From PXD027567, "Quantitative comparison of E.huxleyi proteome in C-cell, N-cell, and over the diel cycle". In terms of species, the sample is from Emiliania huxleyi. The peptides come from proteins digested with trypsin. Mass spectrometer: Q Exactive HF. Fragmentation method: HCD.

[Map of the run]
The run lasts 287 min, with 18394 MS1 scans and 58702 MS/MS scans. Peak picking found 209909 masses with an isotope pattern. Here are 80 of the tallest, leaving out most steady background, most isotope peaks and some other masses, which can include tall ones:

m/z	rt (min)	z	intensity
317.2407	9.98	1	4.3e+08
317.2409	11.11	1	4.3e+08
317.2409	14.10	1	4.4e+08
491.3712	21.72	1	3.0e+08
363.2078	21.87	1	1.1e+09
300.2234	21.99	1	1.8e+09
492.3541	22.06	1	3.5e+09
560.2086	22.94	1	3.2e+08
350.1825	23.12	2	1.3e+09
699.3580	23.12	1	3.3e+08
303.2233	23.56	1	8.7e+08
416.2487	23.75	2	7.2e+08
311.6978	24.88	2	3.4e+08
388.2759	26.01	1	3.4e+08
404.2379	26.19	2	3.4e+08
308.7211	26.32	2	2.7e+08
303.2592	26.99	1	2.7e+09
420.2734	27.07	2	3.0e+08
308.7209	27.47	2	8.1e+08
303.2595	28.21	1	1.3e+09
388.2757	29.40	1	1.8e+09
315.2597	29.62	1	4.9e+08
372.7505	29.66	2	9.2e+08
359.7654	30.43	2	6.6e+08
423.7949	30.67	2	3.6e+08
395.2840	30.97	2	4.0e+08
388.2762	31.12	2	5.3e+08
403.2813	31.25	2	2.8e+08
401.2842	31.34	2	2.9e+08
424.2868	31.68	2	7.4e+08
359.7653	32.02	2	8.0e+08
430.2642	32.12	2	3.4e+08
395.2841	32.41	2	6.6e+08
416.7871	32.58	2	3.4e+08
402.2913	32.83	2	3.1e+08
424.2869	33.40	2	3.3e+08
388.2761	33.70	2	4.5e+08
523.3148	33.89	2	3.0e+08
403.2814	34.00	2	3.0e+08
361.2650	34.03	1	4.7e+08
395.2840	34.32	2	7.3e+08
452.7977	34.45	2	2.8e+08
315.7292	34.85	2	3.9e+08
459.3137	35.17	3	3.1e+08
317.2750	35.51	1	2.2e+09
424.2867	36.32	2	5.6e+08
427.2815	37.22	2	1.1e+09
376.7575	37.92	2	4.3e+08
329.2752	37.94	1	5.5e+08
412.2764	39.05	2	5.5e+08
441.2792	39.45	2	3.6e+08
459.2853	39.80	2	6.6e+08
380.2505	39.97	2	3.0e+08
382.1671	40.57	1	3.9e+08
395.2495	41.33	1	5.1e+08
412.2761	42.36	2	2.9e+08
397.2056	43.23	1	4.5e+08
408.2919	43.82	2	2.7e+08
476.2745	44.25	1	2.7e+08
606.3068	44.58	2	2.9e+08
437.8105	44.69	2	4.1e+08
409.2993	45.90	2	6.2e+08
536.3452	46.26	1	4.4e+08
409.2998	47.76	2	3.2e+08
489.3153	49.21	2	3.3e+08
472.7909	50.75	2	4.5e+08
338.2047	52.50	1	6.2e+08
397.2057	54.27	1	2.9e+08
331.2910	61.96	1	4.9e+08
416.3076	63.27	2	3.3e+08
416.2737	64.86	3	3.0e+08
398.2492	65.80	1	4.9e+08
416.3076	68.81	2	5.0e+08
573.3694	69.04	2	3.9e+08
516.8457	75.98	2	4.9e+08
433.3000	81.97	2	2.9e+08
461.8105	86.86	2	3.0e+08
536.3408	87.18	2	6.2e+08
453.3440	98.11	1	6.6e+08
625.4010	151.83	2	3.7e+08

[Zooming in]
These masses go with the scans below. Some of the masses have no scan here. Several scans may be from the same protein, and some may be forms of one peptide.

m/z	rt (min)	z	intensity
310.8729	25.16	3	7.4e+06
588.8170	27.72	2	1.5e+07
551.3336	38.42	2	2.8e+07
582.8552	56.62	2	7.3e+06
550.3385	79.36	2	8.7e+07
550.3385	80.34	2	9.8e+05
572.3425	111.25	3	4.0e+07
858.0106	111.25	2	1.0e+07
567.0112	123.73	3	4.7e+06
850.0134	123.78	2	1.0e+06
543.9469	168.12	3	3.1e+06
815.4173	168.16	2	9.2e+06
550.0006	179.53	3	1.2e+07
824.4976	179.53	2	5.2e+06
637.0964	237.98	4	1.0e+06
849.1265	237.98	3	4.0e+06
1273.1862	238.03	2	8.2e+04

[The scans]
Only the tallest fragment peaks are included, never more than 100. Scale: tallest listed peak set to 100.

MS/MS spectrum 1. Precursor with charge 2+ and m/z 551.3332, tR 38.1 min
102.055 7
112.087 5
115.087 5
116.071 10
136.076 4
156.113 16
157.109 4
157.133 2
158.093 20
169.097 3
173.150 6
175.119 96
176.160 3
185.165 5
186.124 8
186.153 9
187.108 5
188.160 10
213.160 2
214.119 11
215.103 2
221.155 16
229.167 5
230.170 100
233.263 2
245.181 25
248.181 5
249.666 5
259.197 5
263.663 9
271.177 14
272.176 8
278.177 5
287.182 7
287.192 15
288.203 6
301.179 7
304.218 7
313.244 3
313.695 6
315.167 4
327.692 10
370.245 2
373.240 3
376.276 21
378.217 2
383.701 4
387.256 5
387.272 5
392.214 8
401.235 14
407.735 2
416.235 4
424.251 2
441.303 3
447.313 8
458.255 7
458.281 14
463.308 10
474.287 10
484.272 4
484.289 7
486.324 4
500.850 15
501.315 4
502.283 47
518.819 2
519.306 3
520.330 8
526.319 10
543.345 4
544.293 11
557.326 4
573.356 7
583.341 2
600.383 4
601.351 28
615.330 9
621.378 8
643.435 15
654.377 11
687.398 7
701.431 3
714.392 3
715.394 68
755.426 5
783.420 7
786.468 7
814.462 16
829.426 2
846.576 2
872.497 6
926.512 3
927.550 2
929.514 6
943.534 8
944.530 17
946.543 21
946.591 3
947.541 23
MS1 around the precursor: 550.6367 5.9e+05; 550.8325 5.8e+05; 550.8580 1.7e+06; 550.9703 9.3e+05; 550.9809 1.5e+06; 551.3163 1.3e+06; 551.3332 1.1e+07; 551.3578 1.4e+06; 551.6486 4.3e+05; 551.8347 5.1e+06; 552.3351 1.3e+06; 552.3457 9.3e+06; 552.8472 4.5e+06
First choice: (tmt)-GNTVNVIR, 0.99
From: ADP/ATP translocase (EMIHUDRAFT_433495, R1D5S6)
Fragment assignments: 112.087 is imm. R-NH3 | 157.109 is y1-H2O | 158.093 is y1-NH3 | 175.119 is y1 | 230.170 is cleaved tag | 259.197 is a1 | 271.177 is y2-NH3 | 287.192 is b1 | 288.203 is y2 | 315.167 is int NTV | 370.245 is y3-NH3 | 373.240 is a2 | 387.272 is y3 | 401.235 is b2 | 474.287 is a3 | 484.272 is b3-H2O | 484.289 is y4-NH3 | 501.315 is y4 | 502.283 is b3 | 573.356 is a4 | 583.341 is b4-H2O | 600.383 is y5 | 601.351 is b4 | 687.398 is a5 | 701.431 is y6 | 715.394 is b5 | 786.468 is a6 | 814.462 is b6 | 927.550 is b7

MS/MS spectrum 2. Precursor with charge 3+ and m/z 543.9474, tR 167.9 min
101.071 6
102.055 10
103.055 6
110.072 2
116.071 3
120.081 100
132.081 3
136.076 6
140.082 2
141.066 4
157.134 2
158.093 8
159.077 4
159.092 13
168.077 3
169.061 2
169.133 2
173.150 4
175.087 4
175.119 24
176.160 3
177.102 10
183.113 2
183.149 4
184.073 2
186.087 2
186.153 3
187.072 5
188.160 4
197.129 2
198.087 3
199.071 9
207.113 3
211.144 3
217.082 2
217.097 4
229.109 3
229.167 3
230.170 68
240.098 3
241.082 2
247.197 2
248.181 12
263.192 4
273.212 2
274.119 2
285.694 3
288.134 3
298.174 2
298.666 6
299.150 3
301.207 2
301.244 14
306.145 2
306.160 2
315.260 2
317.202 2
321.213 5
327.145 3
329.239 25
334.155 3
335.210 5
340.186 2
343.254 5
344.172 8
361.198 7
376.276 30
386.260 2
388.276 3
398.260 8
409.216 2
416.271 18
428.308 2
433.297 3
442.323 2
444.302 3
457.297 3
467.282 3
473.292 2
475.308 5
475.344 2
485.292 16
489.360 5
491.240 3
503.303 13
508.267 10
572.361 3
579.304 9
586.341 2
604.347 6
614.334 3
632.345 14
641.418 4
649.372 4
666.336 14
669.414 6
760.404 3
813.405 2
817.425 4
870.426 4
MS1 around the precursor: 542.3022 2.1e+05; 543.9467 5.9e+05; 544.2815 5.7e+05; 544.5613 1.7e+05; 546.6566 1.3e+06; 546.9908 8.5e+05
First choice: (tmt)-VSSEQGFSAFWR, 0.99
From: ADP/ATP translocase (EMIHUDRAFT_433495, R1D5S6)
Fragment assignments: 101.071 is imm. Q | 102.055 is imm. E | 120.081 is imm. F | 141.066 is int SA-H2O | 158.093 is y1-NH3 | 159.077 is int SA | 159.092 is imm. W | 175.119 is y1 | 186.087 is int QG | 199.071 is int SE-H2O | 217.082 is int SE | 230.170 is cleaved tag | 288.134 is int FSA-H2O | 301.244 is a1 | 306.145 is int FSA | 306.160 is int FW-CO | 329.239 is b1 | 334.155 is int FW | 344.172 is y2-NH3 | 361.198 is y2 | 388.276 is a2 | 398.260 is b2-H2O | 416.271 is b2 | 475.308 is a3 | 485.292 is b3-H2O | 491.240 is y3-NH3 | 503.303 is b3 | 508.267 is y3 | 579.304 is y4 | 604.347 is a4 | 614.334 is b4-H2O | 632.345 is b4 | 666.336 is y5 | 760.404 is b5 | 813.405 is y6 | 817.425 is b6 | 870.426 is y7

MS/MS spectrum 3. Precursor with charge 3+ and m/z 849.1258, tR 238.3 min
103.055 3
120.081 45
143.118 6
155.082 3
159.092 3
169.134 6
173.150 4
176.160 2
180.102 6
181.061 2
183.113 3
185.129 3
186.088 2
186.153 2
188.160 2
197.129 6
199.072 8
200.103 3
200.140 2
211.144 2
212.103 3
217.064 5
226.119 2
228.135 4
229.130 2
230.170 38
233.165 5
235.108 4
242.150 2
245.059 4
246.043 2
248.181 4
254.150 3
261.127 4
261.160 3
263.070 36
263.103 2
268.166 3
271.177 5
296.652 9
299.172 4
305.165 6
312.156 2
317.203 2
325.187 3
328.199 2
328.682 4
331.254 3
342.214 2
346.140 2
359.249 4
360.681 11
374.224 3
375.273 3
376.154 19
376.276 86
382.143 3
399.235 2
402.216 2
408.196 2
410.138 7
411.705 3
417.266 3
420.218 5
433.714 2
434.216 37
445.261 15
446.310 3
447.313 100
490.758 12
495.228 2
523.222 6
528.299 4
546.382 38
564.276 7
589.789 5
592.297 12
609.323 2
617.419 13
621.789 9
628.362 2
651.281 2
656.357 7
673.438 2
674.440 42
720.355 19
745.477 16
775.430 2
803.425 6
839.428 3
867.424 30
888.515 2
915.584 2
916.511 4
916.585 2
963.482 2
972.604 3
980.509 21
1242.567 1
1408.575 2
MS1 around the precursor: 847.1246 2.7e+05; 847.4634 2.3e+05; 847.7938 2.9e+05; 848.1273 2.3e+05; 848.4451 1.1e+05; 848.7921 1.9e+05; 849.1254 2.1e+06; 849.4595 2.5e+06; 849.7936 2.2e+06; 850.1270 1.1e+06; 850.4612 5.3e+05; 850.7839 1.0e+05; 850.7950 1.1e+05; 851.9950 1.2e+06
First choice: (tmt)-SGAM(ox)QFIM(ox)DFLAGGIAGAVAK(tmt), 0.99
From: ADP/ATP translocase (EMIHUDRAFT_433495, R1D5S6)
Fragment assignments: 120.081 is imm. F | 185.129 is int LA | 186.088 is int AGG | 200.103 is int AGA | 228.135 is int GGI | 230.170 is cleaved tag | 233.165 is int FI-CO | 235.108 is int DF-CO | 242.150 is int LAG | 261.127 is int IM(ox) | 261.160 is int FI | 263.070 is int M(ox)D | 263.103 is int DF | 299.172 is int LAGG | 317.203 is b1 | 359.249 is y1-NH3 | 374.224 is b2 | 376.154 is int IM(ox)D | 376.276 is y1 | 408.196 is int FIM(ox) | 410.138 is int M(ox)DF | 417.266 is a3 | 445.261 is b3 | 447.313 is y2 | 523.222 is int FIM(ox)D | 528.299 is b4-CH4SO | 546.382 is y3 | 592.297 is b4 | 617.419 is y4 | 656.357 is b5-CH4SO | 674.440 is y5 | 720.355 is b5 | 745.477 is y6 | 803.425 is b6-CH4SO | 839.428 is a6 | 867.424 is b6 | 915.584 is y8 | 916.511 is b7-CH4SO | 916.585 is y8+i | 963.482 is b7-NH3 | 972.604 is y9 | 980.509 is b7 | 1242.567 is b9

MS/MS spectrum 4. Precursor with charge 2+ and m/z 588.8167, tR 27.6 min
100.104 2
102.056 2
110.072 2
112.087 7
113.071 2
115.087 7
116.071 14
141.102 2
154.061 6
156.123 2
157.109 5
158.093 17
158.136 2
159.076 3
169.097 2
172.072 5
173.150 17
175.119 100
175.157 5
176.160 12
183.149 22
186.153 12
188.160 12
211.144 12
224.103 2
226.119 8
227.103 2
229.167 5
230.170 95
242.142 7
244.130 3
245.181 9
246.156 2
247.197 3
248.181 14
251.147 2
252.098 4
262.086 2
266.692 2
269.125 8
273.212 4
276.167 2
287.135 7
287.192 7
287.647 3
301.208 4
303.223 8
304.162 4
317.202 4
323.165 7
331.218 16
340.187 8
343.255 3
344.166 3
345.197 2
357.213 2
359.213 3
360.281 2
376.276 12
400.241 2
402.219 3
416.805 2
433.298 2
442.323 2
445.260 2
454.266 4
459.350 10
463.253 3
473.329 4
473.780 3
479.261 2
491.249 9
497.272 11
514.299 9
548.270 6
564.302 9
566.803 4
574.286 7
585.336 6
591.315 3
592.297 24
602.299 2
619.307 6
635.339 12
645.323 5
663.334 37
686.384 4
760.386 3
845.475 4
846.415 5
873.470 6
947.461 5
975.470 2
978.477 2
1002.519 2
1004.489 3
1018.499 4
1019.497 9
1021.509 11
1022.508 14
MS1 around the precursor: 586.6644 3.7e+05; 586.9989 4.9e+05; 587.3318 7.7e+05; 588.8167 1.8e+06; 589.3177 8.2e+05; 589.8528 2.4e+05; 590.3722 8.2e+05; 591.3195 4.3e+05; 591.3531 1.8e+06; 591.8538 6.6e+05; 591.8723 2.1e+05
First choice: (tmt)-TC(cam)TAPIER, 0.99
From: ADP/ATP translocase (EMIHUDRAFT_433495, R1D5S6)
Fragment assignments: 102.056 is imm. E | 112.087 is imm. R-NH3 | 157.109 is y1-H2O | 158.093 is y1-NH3 | 175.119 is y1 | 230.170 is cleaved tag | 287.135 is y2-NH3 | 303.223 is a1 | 304.162 is y2 | 331.218 is b1 | 340.187 is int PIE | 463.253 is a2 | 491.249 is b2 | 497.272 is y4-NH3 | 514.299 is y4 | 564.302 is a3 | 574.286 is b3-H2O | 585.336 is y5 | 592.297 is b3 | 635.339 is a4 | 645.323 is b4-H2O | 663.334 is b4 | 686.384 is y6 | 760.386 is b5 | 845.475 is a6 | 846.415 is y7 | 873.470 is b6 | 1002.519 is b7

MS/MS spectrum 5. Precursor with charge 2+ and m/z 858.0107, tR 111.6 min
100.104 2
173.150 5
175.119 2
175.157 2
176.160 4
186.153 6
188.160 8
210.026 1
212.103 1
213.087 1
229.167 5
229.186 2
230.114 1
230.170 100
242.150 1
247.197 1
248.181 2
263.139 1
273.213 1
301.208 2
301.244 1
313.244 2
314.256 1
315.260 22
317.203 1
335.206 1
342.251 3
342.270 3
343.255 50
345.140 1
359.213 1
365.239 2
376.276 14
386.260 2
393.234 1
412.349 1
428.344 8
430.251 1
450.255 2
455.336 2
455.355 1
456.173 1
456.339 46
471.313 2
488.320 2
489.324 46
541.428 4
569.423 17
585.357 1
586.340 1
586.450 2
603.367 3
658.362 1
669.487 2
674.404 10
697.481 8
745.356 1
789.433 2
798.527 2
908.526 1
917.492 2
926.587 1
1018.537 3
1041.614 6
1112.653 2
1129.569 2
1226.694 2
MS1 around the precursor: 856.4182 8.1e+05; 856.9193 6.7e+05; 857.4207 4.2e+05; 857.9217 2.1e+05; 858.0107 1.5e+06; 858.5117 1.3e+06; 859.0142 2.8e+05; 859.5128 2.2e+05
First choice: (tmt)-LLIQTQDANP(ox)K(tmt), 0.90
From: ADP/ATP translocase (EMIHUDRAFT_433495, R1D5S6)
Fragment assignments: 212.103 is int QT-H2O | 230.114 is int QT | 230.170 is cleaved tag | 242.150 is int IQ | 315.260 is a1 | 343.255 is b1 | 345.140 is int TQD | 376.276 is y1 | 428.344 is a2 | 456.339 is b2 | 471.313 is y2-H2O | 489.324 is y2 | 541.428 is a3 | 569.423 is b3 | 585.357 is y3-H2O | 586.340 is y3-NH3 | 603.367 is y3 | 669.487 is a4 | 674.404 is y4 | 697.481 is b4 | 789.433 is y5 | 798.527 is b5 | 917.492 is y6 | 926.587 is b6 | 1018.537 is y7 | 1041.614 is b7 | 1112.653 is b8 | 1129.569 is y8-NH3 | 1226.694 is b9

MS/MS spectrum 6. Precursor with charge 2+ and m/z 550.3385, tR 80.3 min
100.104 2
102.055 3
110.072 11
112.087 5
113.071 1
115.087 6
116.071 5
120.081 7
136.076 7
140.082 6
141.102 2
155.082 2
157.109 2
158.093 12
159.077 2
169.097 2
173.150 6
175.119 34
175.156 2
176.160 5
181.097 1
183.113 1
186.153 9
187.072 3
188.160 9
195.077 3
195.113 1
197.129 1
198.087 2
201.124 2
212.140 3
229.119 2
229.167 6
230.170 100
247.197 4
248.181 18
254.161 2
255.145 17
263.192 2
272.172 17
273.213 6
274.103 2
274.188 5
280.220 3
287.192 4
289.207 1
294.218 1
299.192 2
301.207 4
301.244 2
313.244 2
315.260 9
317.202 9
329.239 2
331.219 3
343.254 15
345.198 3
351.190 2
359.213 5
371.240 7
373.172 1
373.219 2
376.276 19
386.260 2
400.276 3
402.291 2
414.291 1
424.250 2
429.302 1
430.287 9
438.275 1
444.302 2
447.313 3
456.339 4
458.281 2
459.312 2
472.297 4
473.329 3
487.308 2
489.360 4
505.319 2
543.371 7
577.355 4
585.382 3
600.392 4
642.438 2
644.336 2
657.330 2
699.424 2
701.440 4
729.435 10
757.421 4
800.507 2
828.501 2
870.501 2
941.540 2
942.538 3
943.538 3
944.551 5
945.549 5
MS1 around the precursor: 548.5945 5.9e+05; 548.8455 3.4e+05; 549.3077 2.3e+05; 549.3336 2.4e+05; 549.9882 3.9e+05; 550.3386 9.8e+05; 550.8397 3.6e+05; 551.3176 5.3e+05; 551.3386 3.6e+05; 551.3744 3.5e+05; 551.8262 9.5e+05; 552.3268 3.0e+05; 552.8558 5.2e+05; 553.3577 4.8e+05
First choice: (tmt)-IISGEVPR, 0.99
From: ADP/ATP translocase (EMIHUDRAFT_433495, R1D5S6)
Fragment assignments: 102.055 is imm. E | 112.087 is imm. R-NH3 | 157.109 is y1-H2O | 158.093 is y1-NH3 | 175.119 is y1 | 230.170 is cleaved tag | 254.161 is y2-H2O | 255.145 is y2-NH3 | 272.172 is y2 | 274.103 is int SGE | 315.260 is a1 | 343.254 is b1 | 371.240 is y3 | 373.172 is int SGEV | 456.339 is b2 | 543.371 is b3 | 600.392 is b4 | 644.336 is y6 | 701.440 is a5 | 729.435 is b5 | 757.421 is y7 | 800.507 is a6 | 828.501 is b6

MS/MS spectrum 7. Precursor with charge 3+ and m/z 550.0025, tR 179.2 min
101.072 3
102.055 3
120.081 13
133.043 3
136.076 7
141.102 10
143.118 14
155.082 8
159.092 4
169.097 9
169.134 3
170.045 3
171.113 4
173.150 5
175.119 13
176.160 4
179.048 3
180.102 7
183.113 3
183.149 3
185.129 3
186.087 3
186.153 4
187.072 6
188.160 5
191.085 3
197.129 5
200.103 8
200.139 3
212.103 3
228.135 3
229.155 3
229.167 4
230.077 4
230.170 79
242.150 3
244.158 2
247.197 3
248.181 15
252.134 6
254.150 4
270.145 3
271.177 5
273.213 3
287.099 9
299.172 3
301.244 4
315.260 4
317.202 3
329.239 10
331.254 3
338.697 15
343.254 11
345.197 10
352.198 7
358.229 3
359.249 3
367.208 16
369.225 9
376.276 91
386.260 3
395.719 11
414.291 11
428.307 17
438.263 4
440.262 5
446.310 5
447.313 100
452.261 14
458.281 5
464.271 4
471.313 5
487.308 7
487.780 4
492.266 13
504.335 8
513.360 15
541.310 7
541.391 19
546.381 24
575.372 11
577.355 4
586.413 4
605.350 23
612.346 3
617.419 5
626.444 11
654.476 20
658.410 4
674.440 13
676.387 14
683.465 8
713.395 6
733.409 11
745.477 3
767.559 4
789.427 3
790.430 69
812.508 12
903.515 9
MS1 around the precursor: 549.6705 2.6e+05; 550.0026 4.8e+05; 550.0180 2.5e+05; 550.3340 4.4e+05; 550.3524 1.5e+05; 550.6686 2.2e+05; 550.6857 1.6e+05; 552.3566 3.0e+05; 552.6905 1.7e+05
Relative to scan 3, this peptide measures about 897.37 Da lighter. The peaks in common include that scan's y1, y2, y3, y4, y5 and y6. Shifted by that mass: that scan's b9 to 345.197 (b1 here).
First choice: (tmt)-DFLAGGIAGAVAK(tmt), 0.99
From: ADP/ATP translocase (EMIHUDRAFT_433495, R1D5S6)
Fragment assignments: 120.081 is imm. F | 143.118 is int GI-CO | 171.113 is int GI | 185.129 is int LA | 186.087 is int AGG | 200.103 is int AGA | 228.135 is int GGI | 230.170 is cleaved tag | 242.150 is int LAG | 299.172 is int LAGG | 317.202 is a1 | 345.197 is b1 | 359.249 is y1-NH3 | 376.276 is y1 | 447.313 is y2 | 464.271 is a2 | 492.266 is b2 | 546.381 is y3 | 577.355 is a3 | 605.350 is b3 | 617.419 is y4 | 674.440 is y5 | 676.387 is b4 | 733.409 is b5 | 745.477 is y6 | 790.430 is b6 | 903.515 is b7

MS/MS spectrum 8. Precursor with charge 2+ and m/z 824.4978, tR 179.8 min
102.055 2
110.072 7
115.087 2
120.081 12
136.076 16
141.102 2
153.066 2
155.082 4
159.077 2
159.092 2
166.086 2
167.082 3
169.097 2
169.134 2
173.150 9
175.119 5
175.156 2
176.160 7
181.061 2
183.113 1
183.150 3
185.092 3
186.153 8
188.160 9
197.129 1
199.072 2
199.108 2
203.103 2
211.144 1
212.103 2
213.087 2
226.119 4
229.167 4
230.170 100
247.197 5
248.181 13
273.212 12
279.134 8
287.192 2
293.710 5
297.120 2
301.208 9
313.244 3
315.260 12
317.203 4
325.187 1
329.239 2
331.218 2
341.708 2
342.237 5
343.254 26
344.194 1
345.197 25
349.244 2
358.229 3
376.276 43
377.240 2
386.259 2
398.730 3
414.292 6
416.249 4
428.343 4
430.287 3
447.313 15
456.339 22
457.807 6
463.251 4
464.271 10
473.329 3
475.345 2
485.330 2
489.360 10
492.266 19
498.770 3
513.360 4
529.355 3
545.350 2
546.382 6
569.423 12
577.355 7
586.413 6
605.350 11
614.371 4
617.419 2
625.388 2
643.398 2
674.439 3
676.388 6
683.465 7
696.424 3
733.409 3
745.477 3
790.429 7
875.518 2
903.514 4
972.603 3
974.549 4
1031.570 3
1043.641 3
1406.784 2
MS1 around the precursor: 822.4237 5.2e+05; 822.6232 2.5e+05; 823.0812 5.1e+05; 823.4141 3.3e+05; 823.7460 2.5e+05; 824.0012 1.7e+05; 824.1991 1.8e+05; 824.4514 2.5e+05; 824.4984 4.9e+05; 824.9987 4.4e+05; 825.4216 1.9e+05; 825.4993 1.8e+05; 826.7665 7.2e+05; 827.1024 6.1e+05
Same neutral mass as scan 7, at another charge. The peaks in common include scan 7's b6, b7, y1, y2, y3, y4, y5 and y6.
First choice: (tmt)-DFLAGGIAGAVAK(tmt), 0.99
From: ADP/ATP translocase (EMIHUDRAFT_433495, R1D5S6)
Fragment assignments: 120.081 is imm. F | 230.170 is cleaved tag | 317.203 is a1 | 345.197 is b1 | 376.276 is y1 | 430.287 is y2-NH3 | 447.313 is y2 | 464.271 is a2 | 492.266 is b2 | 529.355 is y3-NH3 | 546.382 is y3 | 577.355 is a3 | 605.350 is b3 | 617.419 is y4 | 674.439 is y5 | 676.388 is b4 | 733.409 is b5 | 745.477 is y6 | 790.429 is b6 | 875.518 is a7 | 903.514 is b7 | 972.603 is y9 | 974.549 is b8 | 1031.570 is b9 | 1043.641 is y10

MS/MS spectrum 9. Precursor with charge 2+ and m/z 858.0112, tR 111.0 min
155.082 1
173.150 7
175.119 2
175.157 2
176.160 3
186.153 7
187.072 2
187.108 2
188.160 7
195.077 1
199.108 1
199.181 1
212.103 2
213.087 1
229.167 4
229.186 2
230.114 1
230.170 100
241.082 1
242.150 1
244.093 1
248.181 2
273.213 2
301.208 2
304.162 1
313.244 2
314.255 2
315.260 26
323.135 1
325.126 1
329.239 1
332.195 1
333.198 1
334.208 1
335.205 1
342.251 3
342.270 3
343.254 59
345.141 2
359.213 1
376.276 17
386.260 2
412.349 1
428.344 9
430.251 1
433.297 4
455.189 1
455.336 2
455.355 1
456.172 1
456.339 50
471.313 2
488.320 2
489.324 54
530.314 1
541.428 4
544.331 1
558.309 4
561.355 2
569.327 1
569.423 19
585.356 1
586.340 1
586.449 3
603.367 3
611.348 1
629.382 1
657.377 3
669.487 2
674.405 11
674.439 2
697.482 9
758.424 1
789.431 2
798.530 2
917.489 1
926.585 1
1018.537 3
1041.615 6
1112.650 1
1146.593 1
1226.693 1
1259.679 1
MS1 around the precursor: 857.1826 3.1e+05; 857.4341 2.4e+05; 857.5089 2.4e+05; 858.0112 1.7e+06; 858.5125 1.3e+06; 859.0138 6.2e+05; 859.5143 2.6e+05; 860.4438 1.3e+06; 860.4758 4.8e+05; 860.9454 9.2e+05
Same precursor as scan 5. Recurring here: scan 5's b9, y1, y2, y3, y4, y5, y6 and y7.
First choice: (tmt)-LLIQTQDANP(ox)K(tmt), 0.90
From: ADP/ATP translocase (EMIHUDRAFT_433495, R1D5S6)
Fragment assignments: 187.072 is int DA | 212.103 is int QT-H2O | 230.114 is int QT | 230.170 is cleaved tag | 242.150 is int IQ | 244.093 is int QD | 315.260 is a1 | 343.254 is b1 | 345.141 is int TQD | 376.276 is y1 | 428.344 is a2 | 456.339 is b2 | 471.313 is y2-H2O | 489.324 is y2 | 541.428 is a3 | 569.423 is b3 | 585.356 is y3-H2O | 586.340 is y3-NH3 | 603.367 is y3 | 657.377 is y4-NH3 | 669.487 is a4 | 674.405 is y4 | 697.482 is b4 | 789.431 is y5 | 798.530 is b5 | 917.489 is y6 | 926.585 is b6 | 1018.537 is y7 | 1041.615 is b7 | 1112.650 is b8 | 1146.593 is y8 | 1226.693 is b9 | 1259.679 is y9

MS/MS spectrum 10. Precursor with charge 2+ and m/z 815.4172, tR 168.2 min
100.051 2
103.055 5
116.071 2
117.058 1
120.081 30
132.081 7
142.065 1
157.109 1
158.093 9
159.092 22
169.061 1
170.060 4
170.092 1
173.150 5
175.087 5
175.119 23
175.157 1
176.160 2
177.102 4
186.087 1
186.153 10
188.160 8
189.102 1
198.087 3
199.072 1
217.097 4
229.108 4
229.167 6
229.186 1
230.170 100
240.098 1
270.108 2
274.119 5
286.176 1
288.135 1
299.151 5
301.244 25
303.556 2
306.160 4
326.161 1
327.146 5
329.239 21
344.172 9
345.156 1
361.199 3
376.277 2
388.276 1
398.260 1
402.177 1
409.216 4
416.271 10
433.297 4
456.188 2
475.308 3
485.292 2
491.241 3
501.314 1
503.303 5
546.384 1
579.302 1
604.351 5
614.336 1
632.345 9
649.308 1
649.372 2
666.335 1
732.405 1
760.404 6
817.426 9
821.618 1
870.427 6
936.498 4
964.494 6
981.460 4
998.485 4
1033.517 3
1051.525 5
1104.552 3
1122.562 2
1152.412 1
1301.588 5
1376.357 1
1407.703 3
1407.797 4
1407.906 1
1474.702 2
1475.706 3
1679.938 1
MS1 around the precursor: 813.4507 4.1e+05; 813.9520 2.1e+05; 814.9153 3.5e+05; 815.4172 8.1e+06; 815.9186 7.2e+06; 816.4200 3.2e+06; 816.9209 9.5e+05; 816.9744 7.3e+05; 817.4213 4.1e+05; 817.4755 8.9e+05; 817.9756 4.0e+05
Same neutral mass as scan 2, at another charge and at about the same time. Shared peaks include scan 2's b4, b5, b6, y1, y2, y4, y5 and y7.
First choice: (tmt)-VSSEQGFSAFWR, 0.99
From: ADP/ATP translocase (EMIHUDRAFT_433495, R1D5S6)
Fragment assignments: 120.081 is imm. F | 157.109 is y1-H2O | 158.093 is y1-NH3 | 159.092 is imm. W | 175.119 is y1 | 186.087 is int QG | 230.170 is cleaved tag | 301.244 is a1 | 329.239 is b1 | 344.172 is y2-NH3 | 361.199 is y2 | 388.276 is a2 | 398.260 is b2-H2O | 416.271 is b2 | 475.308 is a3 | 485.292 is b3-H2O | 491.241 is y3-NH3 | 503.303 is b3 | 579.302 is y4 | 604.351 is a4 | 614.336 is b4-H2O | 632.345 is b4 | 649.308 is y5-NH3 | 666.335 is y5 | 732.405 is a5 | 760.404 is b5 | 817.426 is b6 | 870.427 is y7 | 936.498 is a7 | 964.494 is b7 | 981.460 is y8-NH3 | 998.485 is y8 | 1033.517 is b8-H2O | 1051.525 is b8 | 1104.552 is b9-H2O | 1122.562 is b9 | 1301.588 is y11

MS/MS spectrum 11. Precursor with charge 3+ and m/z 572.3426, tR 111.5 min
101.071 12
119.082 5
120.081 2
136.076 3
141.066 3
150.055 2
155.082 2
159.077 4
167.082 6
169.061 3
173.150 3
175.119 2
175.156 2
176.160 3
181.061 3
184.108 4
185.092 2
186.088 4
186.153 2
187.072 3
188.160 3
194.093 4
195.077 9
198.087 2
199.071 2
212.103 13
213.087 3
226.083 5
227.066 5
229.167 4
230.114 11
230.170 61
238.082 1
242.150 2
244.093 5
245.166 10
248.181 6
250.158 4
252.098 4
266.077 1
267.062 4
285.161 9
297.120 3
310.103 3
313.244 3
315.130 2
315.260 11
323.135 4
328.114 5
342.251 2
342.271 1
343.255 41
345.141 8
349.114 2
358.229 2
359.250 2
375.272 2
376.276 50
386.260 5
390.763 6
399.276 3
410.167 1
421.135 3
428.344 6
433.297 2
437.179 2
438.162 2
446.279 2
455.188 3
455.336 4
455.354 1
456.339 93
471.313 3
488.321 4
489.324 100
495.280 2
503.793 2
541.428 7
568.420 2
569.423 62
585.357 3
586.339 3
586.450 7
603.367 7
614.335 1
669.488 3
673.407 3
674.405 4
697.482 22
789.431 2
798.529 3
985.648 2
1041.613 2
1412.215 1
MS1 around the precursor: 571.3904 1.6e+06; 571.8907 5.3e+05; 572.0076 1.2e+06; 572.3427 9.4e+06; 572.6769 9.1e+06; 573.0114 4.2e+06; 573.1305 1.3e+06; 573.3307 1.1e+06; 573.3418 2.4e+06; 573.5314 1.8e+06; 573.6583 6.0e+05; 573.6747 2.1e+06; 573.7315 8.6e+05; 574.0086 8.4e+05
Same neutral mass as scan 5, at another charge and at about the same time. Shared peaks include scan 5's b4, b5, b7, y1, y2, y3, y4 and y5.
First choice: (tmt)-LLIQTQDANP(ox)K(tmt), 0.90
From: ADP/ATP translocase (EMIHUDRAFT_433495, R1D5S6)
Fragment assignments: 101.071 is imm. Q | 159.077 is int DA-CO | 186.088 is int AN | 187.072 is int DA | 212.103 is int QT-H2O | 230.114 is int QT | 230.170 is cleaved tag | 242.150 is int IQ | 244.093 is int QD | 245.166 is y2(2+) | 315.130 is int QDA | 315.260 is a1 | 343.255 is b1 | 345.141 is int TQD | 359.250 is y1-NH3 | 376.276 is y1 | 428.344 is a2 | 456.339 is b2 | 471.313 is y2-H2O | 489.324 is y2 | 541.428 is a3 | 569.423 is b3 | 585.357 is y3-H2O | 586.339 is y3-NH3 | 603.367 is y3 | 669.488 is a4 | 674.405 is y4 | 697.482 is b4 | 789.431 is y5 | 798.529 is b5 | 1041.613 is b7

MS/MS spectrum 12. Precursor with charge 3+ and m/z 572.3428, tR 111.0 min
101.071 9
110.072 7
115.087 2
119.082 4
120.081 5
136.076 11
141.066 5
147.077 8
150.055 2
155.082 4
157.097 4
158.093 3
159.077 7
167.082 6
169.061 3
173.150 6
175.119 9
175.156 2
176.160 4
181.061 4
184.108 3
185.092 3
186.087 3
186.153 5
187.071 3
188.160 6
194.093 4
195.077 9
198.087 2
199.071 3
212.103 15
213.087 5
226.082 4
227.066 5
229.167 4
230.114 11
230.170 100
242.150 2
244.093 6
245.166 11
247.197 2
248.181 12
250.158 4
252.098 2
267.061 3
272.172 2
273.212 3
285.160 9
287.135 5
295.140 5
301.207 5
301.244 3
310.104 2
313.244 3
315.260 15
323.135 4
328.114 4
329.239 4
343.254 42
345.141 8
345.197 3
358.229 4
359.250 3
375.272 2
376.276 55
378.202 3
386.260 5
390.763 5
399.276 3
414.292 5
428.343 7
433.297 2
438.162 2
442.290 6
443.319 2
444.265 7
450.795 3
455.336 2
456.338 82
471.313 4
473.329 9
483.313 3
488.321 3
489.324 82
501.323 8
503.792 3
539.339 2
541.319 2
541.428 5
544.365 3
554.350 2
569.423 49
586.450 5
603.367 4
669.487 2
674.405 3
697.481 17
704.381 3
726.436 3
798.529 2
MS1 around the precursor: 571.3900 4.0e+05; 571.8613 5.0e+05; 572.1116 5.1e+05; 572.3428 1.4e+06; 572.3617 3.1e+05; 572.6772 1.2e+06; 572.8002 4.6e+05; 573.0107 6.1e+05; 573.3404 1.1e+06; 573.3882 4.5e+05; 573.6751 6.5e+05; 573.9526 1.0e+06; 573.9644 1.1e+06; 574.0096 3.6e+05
The same neutral mass as scan 5, in a different charge state. Shared peaks include that scan's b2, b3, b4, b5, y1, y2, y3 and y4.
First choice: (tmt)-LLIQTQDANP(ox)K(tmt), 0.90
From: ADP/ATP translocase (EMIHUDRAFT_433495, R1D5S6)
Fragment assignments: 101.071 is imm. Q | 158.093 is int AN-CO | 159.077 is int DA-CO | 186.087 is int AN | 187.071 is int DA | 212.103 is int QT-H2O | 230.114 is int QT | 230.170 is cleaved tag | 242.150 is int IQ | 244.093 is int QD | 245.166 is y2(2+) | 315.260 is a1 | 343.254 is b1 | 345.141 is int TQD | 359.250 is y1-NH3 | 376.276 is y1 | 428.343 is a2 | 456.338 is b2 | 471.313 is y2-H2O | 489.324 is y2 | 541.428 is a3 | 569.423 is b3 | 603.367 is y3 | 669.487 is a4 | 674.405 is y4 | 697.481 is b4 | 798.529 is b5

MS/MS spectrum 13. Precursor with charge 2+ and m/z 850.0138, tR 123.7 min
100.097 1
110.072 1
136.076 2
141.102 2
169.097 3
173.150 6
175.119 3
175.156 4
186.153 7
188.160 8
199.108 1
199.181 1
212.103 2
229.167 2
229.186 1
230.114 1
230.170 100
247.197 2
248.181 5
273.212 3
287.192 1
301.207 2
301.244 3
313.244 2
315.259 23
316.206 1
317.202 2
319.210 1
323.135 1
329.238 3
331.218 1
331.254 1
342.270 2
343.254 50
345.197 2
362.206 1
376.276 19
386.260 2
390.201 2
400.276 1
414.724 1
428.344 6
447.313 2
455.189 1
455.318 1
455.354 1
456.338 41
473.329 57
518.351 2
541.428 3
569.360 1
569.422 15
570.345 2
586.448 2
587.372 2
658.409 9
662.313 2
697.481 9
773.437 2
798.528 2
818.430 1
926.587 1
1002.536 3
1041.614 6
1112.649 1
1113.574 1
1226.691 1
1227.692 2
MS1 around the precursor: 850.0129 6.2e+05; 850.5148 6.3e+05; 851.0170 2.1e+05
Compared with scan 11, the neutral mass is about 15.99 Da lighter. Shared peaks include scan 11's b1, b2, b3, b4, b5, b7 and y1. Shifted by that mass: that scan's y2 to 473.329, y3 to 587.372, y4 to 658.409, y5 to 773.437.
First choice: (tmt)-LLIQTQDANPK(tmt), 0.99
From: ADP/ATP translocase (EMIHUDRAFT_433495, R1D5S6)
Fragment assignments: 212.103 is int NP | 230.114 is int QT | 230.170 is cleaved tag | 315.259 is a1 | 343.254 is b1 | 376.276 is y1 | 428.344 is a2 | 455.318 is y2-H2O | 456.338 is b2 | 473.329 is y2 | 541.428 is a3 | 569.360 is y3-H2O | 569.422 is b3 | 570.345 is y3-NH3 | 587.372 is y3 | 658.409 is y4 | 697.481 is b4 | 773.437 is y5 | 798.528 is b5 | 926.587 is b6 | 1002.536 is y7 | 1041.614 is b7 | 1112.649 is b8 | 1113.574 is y8-NH3 | 1226.691 is b9 | 1227.692 is b9+i

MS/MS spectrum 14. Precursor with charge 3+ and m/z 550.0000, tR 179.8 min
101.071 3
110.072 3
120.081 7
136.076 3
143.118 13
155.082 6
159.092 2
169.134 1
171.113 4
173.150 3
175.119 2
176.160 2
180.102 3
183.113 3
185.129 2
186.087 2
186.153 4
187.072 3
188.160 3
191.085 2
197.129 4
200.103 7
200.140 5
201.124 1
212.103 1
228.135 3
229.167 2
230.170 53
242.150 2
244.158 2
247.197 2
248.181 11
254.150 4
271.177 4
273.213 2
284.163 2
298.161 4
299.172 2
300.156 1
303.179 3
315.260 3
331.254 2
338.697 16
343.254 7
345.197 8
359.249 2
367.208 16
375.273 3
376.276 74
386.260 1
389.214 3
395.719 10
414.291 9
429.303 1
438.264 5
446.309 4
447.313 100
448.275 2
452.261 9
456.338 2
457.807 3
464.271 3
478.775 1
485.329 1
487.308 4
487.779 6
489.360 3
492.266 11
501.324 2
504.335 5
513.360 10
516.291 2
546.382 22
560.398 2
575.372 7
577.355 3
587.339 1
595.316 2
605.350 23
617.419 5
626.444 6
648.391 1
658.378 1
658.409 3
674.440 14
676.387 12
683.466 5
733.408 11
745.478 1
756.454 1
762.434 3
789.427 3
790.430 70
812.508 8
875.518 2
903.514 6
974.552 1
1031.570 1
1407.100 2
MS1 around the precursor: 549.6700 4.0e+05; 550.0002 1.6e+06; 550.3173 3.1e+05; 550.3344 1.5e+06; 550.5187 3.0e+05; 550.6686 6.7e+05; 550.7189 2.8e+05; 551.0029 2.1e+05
Same neutral mass as scan 8, at another charge and at about the same time. The peaks in common include that scan's b8, b9, y1, y2, y3, y4, y5 and y6.
First choice: (tmt)-DFLAGGIAGAVAK(tmt), 0.99
From: ADP/ATP translocase (EMIHUDRAFT_433495, R1D5S6)
Fragment assignments: 120.081 is imm. F | 143.118 is int GI-CO | 171.113 is int GI | 185.129 is int LA | 186.087 is int AGG | 200.103 is int AGA | 228.135 is int GGI | 230.170 is cleaved tag | 242.150 is int LAG | 299.172 is int LAGG | 345.197 is b1 | 359.249 is y1-NH3 | 376.276 is y1 | 429.303 is y2-H2O | 447.313 is y2 | 464.271 is a2 | 492.266 is b2 | 546.382 is y3 | 577.355 is a3 | 587.339 is b3-H2O | 605.350 is b3 | 617.419 is y4 | 648.391 is a4 | 658.378 is b4-H2O | 674.440 is y5 | 676.387 is b4 | 733.408 is b5 | 745.478 is y6 | 762.434 is a6 | 790.430 is b6 | 875.518 is a7 | 903.514 is b7 | 974.552 is b8 | 1031.570 is b9

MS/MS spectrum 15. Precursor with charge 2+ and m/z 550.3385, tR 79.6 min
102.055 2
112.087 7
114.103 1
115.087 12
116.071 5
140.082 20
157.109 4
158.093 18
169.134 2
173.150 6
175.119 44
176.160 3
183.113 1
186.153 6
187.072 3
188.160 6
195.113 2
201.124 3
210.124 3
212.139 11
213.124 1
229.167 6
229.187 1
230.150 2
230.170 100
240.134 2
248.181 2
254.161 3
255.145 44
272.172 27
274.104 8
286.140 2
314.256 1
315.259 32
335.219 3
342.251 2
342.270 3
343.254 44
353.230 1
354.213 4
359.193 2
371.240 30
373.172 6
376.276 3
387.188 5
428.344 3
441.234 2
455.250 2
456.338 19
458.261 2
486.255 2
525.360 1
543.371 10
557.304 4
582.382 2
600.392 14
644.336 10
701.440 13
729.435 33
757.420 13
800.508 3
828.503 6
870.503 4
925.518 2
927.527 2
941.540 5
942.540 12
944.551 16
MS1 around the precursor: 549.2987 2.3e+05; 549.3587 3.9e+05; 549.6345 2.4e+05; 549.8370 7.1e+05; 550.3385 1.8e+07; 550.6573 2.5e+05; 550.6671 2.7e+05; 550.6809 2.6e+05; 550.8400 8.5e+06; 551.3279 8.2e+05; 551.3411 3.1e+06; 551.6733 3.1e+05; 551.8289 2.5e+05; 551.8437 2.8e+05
Same precursor as scan 6. Shared peaks include that scan's b4, b5, b6, y1, y2, y3, y6 and y7.
First choice: (tmt)-IISGEVPR, 0.99
From: ADP/ATP translocase (EMIHUDRAFT_433495, R1D5S6)
Fragment assignments: 102.055 is imm. E | 112.087 is imm. R-NH3 | 157.109 is y1-H2O | 158.093 is y1-NH3 | 175.119 is y1 | 183.113 is int IS-H2O | 187.072 is int GE | 201.124 is int IS | 230.170 is cleaved tag | 254.161 is y2-H2O | 255.145 is y2-NH3 | 272.172 is y2 | 274.104 is int SGE | 286.140 is int GEV | 315.259 is a1 | 343.254 is b1 | 353.230 is y3-H2O | 354.213 is y3-NH3 | 371.240 is y3 | 373.172 is int SGEV | 387.188 is int ISGE | 428.344 is a2 | 456.338 is b2 | 525.360 is b3-H2O | 543.371 is b3 | 557.304 is y5 | 582.382 is b4-H2O | 600.392 is b4 | 644.336 is y6 | 701.440 is a5 | 729.435 is b5 | 757.420 is y7 | 800.508 is a6 | 828.503 is b6

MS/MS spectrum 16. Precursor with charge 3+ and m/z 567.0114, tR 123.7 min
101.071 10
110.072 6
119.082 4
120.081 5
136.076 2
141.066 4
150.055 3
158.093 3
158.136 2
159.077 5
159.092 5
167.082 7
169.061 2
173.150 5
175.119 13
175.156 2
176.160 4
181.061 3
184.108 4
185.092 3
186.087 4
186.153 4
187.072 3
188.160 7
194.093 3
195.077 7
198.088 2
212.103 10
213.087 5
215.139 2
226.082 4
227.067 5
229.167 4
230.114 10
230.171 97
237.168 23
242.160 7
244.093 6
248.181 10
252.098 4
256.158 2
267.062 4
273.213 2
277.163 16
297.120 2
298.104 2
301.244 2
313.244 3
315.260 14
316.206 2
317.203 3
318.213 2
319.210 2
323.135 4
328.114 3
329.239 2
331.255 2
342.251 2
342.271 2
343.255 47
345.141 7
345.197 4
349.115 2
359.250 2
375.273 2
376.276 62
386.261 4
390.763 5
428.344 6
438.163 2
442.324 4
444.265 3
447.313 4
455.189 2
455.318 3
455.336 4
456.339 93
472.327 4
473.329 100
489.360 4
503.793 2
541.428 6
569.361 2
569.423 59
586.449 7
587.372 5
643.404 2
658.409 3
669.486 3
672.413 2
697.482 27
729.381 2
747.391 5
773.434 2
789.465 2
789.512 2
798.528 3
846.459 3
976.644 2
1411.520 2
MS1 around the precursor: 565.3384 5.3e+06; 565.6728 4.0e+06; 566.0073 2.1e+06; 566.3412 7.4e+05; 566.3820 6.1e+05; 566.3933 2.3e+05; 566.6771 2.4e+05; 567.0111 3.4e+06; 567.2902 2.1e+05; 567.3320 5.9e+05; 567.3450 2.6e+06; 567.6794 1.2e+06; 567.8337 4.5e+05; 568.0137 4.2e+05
The same neutral mass as scan 13, in a different charge state and at about the same time. Recurring here: that scan's b3, b4, b5, y1, y2, y3, y4 and y5.
First choice: (tmt)-LLIQTQDANPK(tmt), 0.99
From: ADP/ATP translocase (EMIHUDRAFT_433495, R1D5S6)
Fragment assignments: 101.071 is imm. Q | 158.093 is int AN-CO | 159.077 is int DA-CO | 184.108 is int NP-CO | 186.087 is int AN | 187.072 is int DA | 212.103 is int NP | 230.114 is int QT | 230.171 is cleaved tag | 237.168 is y2(2+) | 244.093 is int QD | 315.260 is a1 | 343.255 is b1 | 345.141 is int TQD | 359.250 is y1-NH3 | 376.276 is y1 | 428.344 is a2 | 455.318 is y2-H2O | 456.339 is b2 | 473.329 is y2 | 541.428 is a3 | 569.361 is y3-H2O | 569.423 is b3 | 587.372 is y3 | 658.409 is y4 | 669.486 is a4 | 697.482 is b4 | 773.434 is y5 | 798.528 is b5

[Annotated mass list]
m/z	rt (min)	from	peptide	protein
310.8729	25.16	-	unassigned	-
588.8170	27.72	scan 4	(tmt)-TC(cam)TAPIER	ADP/ATP translocase (R1D5S6)
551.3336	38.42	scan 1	(tmt)-GNTVNVIR	ADP/ATP translocase (R1D5S6)
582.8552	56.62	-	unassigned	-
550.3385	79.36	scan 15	(tmt)-IISGEVPR	ADP/ATP translocase (R1D5S6)
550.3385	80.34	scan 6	(tmt)-IISGEVPR	ADP/ATP translocase (R1D5S6)
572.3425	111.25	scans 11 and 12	(tmt)-LLIQTQDANP(ox)K(tmt)	ADP/ATP translocase (R1D5S6)
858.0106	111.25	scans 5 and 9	(tmt)-LLIQTQDANP(ox)K(tmt)	ADP/ATP translocase (R1D5S6)
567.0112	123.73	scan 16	(tmt)-LLIQTQDANPK(tmt)	ADP/ATP translocase (R1D5S6)
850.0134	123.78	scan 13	(tmt)-LLIQTQDANPK(tmt)	ADP/ATP translocase (R1D5S6)
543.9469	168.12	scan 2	(tmt)-VSSEQGFSAFWR	ADP/ATP translocase (R1D5S6)
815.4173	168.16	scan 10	(tmt)-VSSEQGFSAFWR	ADP/ATP translocase (R1D5S6)
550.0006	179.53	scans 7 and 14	(tmt)-DFLAGGIAGAVAK(tmt)	ADP/ATP translocase (R1D5S6)
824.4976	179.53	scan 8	(tmt)-DFLAGGIAGAVAK(tmt)	ADP/ATP translocase (R1D5S6)
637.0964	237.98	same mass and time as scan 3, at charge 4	(tmt)-SGAM(ox)QFIM(ox)DFLAGGIAGAVAK(tmt)	ADP/ATP translocase (R1D5S6)
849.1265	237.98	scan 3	(tmt)-SGAM(ox)QFIM(ox)DFLAGGIAGAVAK(tmt)	ADP/ATP translocase (R1D5S6)
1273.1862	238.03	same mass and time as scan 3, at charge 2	(tmt)-SGAM(ox)QFIM(ox)DFLAGGIAGAVAK(tmt)	ADP/ATP translocase (R1D5S6)

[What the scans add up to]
- Scans 1, 2, 3, 4, 5, 6, 7, 8, 9, 10, 11, 12, 13, 14, 15 and 16: 7 peptides of ADP/ATP translocase (EMIHUDRAFT_433495, R1D5S6). These scans cover residues 31-59, 62-80 and 91-110 of its 329 residues.